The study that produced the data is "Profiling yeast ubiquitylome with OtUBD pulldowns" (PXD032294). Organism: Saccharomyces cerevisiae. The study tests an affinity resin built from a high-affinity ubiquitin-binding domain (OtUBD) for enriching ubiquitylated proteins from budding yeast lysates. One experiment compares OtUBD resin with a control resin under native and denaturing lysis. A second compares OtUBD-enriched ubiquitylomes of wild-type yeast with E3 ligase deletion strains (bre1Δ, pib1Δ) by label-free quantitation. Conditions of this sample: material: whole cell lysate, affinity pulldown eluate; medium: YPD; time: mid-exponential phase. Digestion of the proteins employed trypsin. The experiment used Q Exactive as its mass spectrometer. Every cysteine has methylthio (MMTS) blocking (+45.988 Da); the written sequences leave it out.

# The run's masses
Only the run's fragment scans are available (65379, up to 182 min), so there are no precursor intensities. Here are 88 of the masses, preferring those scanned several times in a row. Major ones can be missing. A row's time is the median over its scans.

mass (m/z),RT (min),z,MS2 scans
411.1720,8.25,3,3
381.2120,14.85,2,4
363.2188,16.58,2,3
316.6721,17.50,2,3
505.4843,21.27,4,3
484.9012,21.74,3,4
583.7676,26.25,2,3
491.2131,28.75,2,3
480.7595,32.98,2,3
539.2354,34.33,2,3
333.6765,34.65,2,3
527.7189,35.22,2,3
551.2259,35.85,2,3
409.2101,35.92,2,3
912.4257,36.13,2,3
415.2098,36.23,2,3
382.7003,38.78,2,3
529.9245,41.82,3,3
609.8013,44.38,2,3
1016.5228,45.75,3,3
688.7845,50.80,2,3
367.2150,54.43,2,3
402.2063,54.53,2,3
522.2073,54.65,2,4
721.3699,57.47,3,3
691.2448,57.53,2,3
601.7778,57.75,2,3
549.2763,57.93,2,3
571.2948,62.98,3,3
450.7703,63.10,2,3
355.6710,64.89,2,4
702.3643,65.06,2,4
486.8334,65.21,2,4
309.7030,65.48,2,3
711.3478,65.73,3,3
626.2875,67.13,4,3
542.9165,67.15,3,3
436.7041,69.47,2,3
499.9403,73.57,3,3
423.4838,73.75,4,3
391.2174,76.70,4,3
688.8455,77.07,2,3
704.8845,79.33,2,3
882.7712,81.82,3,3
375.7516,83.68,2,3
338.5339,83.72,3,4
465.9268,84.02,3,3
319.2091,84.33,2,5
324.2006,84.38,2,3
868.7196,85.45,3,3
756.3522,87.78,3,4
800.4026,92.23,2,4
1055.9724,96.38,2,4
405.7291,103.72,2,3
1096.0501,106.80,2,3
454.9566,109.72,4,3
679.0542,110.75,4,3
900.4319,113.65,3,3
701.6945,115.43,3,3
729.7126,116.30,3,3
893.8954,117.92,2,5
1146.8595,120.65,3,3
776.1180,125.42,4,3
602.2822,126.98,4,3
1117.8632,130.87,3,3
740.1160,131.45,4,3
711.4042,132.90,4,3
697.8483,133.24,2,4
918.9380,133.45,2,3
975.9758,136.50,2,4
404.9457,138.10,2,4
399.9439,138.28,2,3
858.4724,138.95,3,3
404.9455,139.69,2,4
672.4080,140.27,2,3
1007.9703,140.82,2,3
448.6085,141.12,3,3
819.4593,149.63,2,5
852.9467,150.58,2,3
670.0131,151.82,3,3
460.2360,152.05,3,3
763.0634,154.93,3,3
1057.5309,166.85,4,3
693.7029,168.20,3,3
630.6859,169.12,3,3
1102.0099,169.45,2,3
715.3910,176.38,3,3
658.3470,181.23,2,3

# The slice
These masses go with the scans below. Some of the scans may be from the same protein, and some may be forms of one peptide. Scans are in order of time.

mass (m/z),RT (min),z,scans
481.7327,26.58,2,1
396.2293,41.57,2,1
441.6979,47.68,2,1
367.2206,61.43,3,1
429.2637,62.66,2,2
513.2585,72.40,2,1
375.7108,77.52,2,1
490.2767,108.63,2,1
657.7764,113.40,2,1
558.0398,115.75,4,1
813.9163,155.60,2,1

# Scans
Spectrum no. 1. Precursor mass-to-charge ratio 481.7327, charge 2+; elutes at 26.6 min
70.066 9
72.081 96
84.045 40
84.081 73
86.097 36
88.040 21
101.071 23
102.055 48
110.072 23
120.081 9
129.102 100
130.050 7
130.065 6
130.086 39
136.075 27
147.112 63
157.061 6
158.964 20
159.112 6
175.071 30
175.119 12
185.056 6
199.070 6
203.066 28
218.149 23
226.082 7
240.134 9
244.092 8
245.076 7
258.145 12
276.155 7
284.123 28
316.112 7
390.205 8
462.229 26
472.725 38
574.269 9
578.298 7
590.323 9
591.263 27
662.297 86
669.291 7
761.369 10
Peptide matches:
#1 ENEKWEK [99%]
Matched peaks: 147.112 [y1]; 276.155 [y2]; 462.229 [y3]; 590.323 [y4]; 244.092 [b2]; 129.102 [y1-H2O]; 130.086 [y1-NH3]; 258.145 [y2-H2O]; 226.082 [b2-H2O]; 669.291 [b5-H2O]; 102.055 [a1]; 472.725 [precursor-H2O 2+]; 84.045 [imm(E-H2O)]; 84.081 [imm(K-NH3)]

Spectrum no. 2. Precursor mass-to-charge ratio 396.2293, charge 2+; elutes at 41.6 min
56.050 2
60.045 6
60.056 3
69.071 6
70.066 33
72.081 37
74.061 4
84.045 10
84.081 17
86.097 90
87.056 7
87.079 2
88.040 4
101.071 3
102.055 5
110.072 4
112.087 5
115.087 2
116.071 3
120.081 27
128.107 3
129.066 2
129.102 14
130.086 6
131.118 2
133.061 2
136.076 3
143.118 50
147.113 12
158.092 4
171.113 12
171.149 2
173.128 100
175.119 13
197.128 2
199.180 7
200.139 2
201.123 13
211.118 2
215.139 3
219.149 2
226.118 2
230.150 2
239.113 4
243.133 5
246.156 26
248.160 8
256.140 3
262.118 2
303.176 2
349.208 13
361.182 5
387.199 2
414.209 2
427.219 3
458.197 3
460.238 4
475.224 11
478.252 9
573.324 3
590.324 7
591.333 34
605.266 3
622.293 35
Peptide matches:
#1 SIIETTK [99%]
Matched peaks: 147.113 [y1]; 248.160 [y2]; 349.208 [y3]; 478.252 [y4]; 591.333 [y5]; 201.123 [b2]; 129.102 [y1-H2O]; 130.086 [y1-NH3]; 230.150 [y2-H2O]; 460.238 [y4-H2O]; 573.324 [y5-H2O]; 60.045 [a1]; 173.128 [a2]; 215.139 [int IE-CO]; 243.133 [int IE]; 74.061 [imm(T)]; 84.045 [imm(E-H2O)]; 84.081 [imm(K-NH3)]; 86.097 [imm(L/I)]; 102.055 [imm(E)]

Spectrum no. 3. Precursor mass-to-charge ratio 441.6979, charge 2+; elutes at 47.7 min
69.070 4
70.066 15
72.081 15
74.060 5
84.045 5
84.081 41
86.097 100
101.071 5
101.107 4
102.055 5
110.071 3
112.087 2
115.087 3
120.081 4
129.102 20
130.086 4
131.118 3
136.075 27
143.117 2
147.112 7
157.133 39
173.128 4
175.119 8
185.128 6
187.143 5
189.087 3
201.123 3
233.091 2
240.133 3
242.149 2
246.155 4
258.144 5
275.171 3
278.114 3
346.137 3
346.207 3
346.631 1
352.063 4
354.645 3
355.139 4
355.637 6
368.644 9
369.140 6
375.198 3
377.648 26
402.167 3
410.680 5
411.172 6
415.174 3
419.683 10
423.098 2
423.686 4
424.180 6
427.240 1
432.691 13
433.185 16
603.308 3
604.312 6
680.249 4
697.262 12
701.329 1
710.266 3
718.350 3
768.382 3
Peptide matches:
#1 AISCDAQK as its M+1 isotope [25%]
Matched peaks: 147.112 [y1]; 275.171 [y2]; 346.207 [y3]; 697.262 [y6]; 185.128 [b2]; 129.102 [y1-H2O]; 130.086 [y1-NH3]; 258.144 [y2-NH3]; 157.133 [a2]; 352.063 [int SCD]; 423.098 [int SCDA]; 84.045 [imm(Q-NH3)]; 84.081 [imm(K-NH3)]; 86.097 [imm(L/I)]; 101.071 [imm(Q)]; 101.107 [imm(K)]

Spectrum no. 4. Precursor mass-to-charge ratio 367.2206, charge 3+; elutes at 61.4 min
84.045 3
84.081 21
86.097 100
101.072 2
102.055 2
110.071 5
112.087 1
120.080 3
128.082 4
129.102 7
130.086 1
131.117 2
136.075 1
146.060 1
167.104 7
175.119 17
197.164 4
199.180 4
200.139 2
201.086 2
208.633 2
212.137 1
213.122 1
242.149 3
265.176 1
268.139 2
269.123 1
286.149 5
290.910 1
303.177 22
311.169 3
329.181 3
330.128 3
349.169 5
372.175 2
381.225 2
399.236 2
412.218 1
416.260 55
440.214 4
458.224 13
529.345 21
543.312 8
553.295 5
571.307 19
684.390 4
Peptide matches:
#1 KAEEILLQR [99%]
Matched peaks: 175.119 [y1]; 303.177 [y2]; 416.260 [y3]; 208.633 [y3 2+]; 529.345 [y4]; 265.176 [y4 2+]; 200.139 [b2]; 329.181 [b3]; 458.224 [b4]; 571.307 [b5]; 684.390 [b6]; 286.149 [y2-NH3]; 311.169 [b3-H2O]; 440.214 [b4-H2O]; 553.295 [b5-H2O]; 543.312 [a5]; 201.086 [int AE]; 242.149 [int LQ]; 330.128 [int AEE]; 372.175 [int EEI]; 84.045 [imm(E-H2O)]; 84.081 [imm(K-NH3)]; 86.097 [imm(L/I)]; 101.072 [imm(Q)]; 102.055 [imm(E)]; 112.087 [imm(R-NH3)]

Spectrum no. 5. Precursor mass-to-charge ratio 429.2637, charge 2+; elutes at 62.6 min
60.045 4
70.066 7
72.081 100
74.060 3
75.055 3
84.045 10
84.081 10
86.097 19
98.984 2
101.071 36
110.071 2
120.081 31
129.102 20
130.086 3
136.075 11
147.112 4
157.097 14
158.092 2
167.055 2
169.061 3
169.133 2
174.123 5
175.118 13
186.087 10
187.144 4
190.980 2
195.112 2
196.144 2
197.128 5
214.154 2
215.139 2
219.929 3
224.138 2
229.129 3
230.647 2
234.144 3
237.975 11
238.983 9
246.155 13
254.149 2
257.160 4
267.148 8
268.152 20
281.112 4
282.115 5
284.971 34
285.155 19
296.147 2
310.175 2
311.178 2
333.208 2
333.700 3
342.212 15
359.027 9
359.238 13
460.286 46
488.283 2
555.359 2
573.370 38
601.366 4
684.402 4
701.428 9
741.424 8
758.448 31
Peptide matches:
#1 VGQLTLAR [99%]
Matched peaks: 175.118 [y1]; 246.155 [y2]; 359.238 [y3]; 460.286 [y4]; 230.647 [y4 2+]; 573.370 [y5]; 701.428 [y6]; 758.448 [y7]; 157.097 [b2]; 285.155 [b3]; 158.092 [y1-NH3]; 229.129 [y2-NH3]; 342.212 [y3-NH3]; 555.359 [y5-H2O]; 684.402 [y6-NH3]; 741.424 [y7-NH3]; 129.102 [a2]; 257.160 [a3]; 186.087 [int GQ]; 187.144 [int LT-CO]; 197.128 [int LT-H2O]; 215.139 [int LT]; 72.081 [imm(V)]; 74.060 [imm(T)]; 84.045 [imm(Q-NH3)]; 86.097 [imm(L/I)]; 101.071 [imm(Q)]

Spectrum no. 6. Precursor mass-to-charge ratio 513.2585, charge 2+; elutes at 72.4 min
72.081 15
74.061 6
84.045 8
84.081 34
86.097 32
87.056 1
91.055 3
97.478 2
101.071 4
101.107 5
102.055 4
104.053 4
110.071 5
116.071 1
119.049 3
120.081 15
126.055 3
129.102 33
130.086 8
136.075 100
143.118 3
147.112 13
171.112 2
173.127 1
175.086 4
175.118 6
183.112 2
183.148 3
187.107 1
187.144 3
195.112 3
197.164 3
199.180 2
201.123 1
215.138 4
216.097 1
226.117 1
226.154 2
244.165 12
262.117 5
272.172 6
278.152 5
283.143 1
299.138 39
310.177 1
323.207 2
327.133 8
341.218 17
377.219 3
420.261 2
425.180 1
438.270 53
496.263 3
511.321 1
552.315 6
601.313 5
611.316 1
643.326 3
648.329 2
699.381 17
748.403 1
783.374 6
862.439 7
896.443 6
Peptide matches:
#1 YYFNPPPK [99%]
Matched peaks: 147.112 [y1]; 244.165 [y2]; 341.218 [y3]; 438.270 [y4]; 552.315 [y5]; 699.381 [y6]; 862.439 [y7]; 327.133 [b2]; 129.102 [y1-H2O]; 130.086 [y1-NH3]; 226.154 [y2-H2O]; 323.207 [y3-H2O]; 420.261 [y4-H2O]; 299.138 [a2]; 195.112 [int PP]; 262.117 [int FN]; 425.180 [int YFN]; 84.081 [imm(K-NH3)]; 87.056 [imm(N)]; 101.107 [imm(K)]; 120.081 [imm(F)]; 136.075 [imm(Y)]

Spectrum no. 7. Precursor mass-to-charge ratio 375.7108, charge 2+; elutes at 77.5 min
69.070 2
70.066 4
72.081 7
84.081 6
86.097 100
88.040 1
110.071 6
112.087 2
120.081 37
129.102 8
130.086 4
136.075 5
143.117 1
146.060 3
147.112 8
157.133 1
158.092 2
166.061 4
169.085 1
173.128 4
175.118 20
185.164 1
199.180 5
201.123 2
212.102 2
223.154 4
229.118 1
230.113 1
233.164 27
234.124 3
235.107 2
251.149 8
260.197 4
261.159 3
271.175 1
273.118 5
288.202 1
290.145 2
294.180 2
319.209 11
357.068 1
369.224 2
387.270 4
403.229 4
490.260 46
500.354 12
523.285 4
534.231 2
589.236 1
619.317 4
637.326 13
Peptide matches:
#1 LVW[+3.9949]SGGK [75%]
Matched peaks: 147.112 [y1]; 261.159 [y3]; 637.326 [y6]; 403.229 [b3]; 490.260 [b4]; 129.102 [y1-H2O]; 130.086 [y1-NH3]; 619.317 [y6-H2O]; 185.164 [a2]; 72.081 [imm(V)]; 84.081 [imm(K-NH3)]; 86.097 [imm(L/I)]

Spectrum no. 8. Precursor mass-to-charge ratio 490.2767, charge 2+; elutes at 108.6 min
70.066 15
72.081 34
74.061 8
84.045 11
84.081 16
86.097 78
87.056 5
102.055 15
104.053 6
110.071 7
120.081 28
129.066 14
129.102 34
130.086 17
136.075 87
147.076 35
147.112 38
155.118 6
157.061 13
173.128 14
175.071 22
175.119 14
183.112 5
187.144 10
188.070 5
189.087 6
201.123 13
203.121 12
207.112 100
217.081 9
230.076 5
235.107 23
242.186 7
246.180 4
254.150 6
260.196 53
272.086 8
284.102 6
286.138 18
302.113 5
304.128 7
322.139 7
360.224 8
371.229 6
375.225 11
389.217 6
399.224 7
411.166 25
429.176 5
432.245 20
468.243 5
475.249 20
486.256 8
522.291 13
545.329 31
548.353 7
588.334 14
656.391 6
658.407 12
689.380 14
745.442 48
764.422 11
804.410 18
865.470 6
Peptide matches:
#1 AYSILGDIK [99%]
Matched peaks: 147.112 [y1]; 260.196 [y2]; 375.225 [y3]; 432.245 [y4]; 545.329 [y5]; 658.407 [y6]; 745.442 [y7]; 235.107 [b2]; 322.139 [b3]; 129.102 [y1-H2O]; 130.086 [y1-NH3]; 242.186 [y2-H2O]; 304.128 [b3-H2O]; 207.112 [a2]; 173.128 [int SI-CO]; 183.112 [int SI-H2O]; 201.123 [int SI]; 286.138 [int LGD]; 371.229 [int SILG]; 399.224 [int ILGD]; 84.081 [imm(K-NH3)]; 86.097 [imm(L/I)]; 136.075 [imm(Y)]

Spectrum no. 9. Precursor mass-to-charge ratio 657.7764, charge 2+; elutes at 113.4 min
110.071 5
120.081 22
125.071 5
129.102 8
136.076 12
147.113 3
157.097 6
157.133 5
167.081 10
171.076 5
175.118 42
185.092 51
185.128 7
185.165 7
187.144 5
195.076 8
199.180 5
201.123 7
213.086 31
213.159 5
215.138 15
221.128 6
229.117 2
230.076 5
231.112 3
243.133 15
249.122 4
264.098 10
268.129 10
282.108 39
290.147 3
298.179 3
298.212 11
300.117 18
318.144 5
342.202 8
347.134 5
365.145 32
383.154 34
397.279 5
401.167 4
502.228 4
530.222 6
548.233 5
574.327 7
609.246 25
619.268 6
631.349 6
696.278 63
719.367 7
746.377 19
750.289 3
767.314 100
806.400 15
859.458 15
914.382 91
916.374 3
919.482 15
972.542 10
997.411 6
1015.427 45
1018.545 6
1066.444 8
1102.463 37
Peptide matches:
#1 DPSTFASGCLDR [99%]
Matched peaks: 175.118 [y1]; 290.147 [y2]; 609.246 [y5]; 696.278 [y6]; 767.314 [y7]; 914.382 [y8]; 1015.427 [y9]; 1102.463 [y10]; 213.086 [b2]; 300.117 [b3]; 401.167 [b4]; 548.233 [b5]; 619.268 [b6]; 750.289 [y7-NH3]; 997.411 [y9-H2O]; 195.076 [b2-H2O]; 282.108 [b3-H2O]; 383.154 [b4-H2O]; 530.222 [b5-H2O]; 185.092 [a2]; 201.123 [int LD-CO]; 221.128 [int TF-CO]; 229.117 [int LD]; 231.112 [int TF-H2O]; 249.122 [int TF]; 120.081 [imm(F)]

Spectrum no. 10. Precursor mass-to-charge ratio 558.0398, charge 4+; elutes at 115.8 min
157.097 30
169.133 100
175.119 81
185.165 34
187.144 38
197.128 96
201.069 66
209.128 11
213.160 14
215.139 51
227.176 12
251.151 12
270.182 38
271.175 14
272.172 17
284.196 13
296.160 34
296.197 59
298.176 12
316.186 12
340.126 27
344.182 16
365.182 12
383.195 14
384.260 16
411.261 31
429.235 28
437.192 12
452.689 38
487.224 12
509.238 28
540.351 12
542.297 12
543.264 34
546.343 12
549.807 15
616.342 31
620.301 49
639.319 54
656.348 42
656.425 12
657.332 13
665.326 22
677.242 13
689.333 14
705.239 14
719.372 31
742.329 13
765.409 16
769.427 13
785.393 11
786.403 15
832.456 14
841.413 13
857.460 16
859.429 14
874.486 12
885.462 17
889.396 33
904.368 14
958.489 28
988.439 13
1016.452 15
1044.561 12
Peptide matches:
#1 RLNSANLMVVNHDAQFFPR [90%]
Matched peaks: 175.119 [y1]; 272.172 [y2]; 765.409 [y6]; 665.326 [y11 2+]; 542.297 [b5]; 656.348 [b6]; 769.427 [b7]; 549.807 [b10 2+]; 639.319 [b6-NH3]

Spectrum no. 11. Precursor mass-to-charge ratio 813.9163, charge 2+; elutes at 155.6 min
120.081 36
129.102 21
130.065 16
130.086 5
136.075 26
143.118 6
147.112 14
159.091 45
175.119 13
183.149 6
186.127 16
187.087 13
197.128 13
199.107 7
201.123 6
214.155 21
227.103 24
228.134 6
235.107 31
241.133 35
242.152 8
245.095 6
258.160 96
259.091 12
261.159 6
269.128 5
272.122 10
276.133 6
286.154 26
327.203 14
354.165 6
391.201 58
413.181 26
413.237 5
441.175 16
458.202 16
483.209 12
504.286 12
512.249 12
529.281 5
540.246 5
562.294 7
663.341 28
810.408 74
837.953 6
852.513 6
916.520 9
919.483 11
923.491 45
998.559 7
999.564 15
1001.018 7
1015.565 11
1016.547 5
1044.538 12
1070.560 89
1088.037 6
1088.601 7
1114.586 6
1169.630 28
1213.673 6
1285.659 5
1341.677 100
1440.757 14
Peptide matches:
#1 WVGDVFIFTTATNR [99%]
Matched peaks: 175.119 [y1]; 562.294 [y5]; 663.341 [y6]; 810.408 [y7]; 923.491 [y8]; 1070.560 [y9]; 1169.630 [y10]; 1341.677 [y12]; 1440.757 [y13]; 286.154 [b2]; 458.202 [b4]; 258.160 [a2]; 261.159 [int FI]; 272.122 [int VGD]; 120.081 [imm(F)]; 159.091 [imm(W)]

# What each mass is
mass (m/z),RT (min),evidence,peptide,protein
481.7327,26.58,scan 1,ENEKWEK,NCL1
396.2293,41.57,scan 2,SIIETTK,EMW1
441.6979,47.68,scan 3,AISCDAQK as its M+1 isotope (only a guess),"EMW1, if the peptide is right"
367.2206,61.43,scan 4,KAEEILLQR,EMW1
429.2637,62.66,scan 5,VGQLTLAR,SEC27
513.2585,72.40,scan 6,YYFNPPPK,EMW1
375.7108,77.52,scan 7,LVW[+3.9949]SGGK (uncertain),"SEC27, if the peptide is right"
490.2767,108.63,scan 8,AYSILGDIK,EMW1
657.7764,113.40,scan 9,DPSTFASGCLDR,SEC27
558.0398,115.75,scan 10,RLNSANLMVVNHDAQFFPR,NCL1
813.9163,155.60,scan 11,WVGDVFIFTTATNR,SEC27

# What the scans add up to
- Scans 1 and 10: 2 peptides of Multisite-specific tRNA:(cytosine-C(5))-methyltransferase (NCL1, P38205). These scans cover residues 33-39 and 217-235 of its 684 residues.
- Scans 2, 4, 6 and 8: 4 peptides of Essential for maintenance of the cell wall protein 1 (EMW1, P42842). These scans cover residues 453-459, 554-562, 572-580 and 605-612 of its 904 residues. Scan 3 may belong here too.
- Scans 5, 9 and 11: 3 peptides of Coatomer subunit beta' (SEC27, P41811). These scans cover residues 152-163, 541-554 and 665-672 of its 889 residues. Scan 7 may belong here too.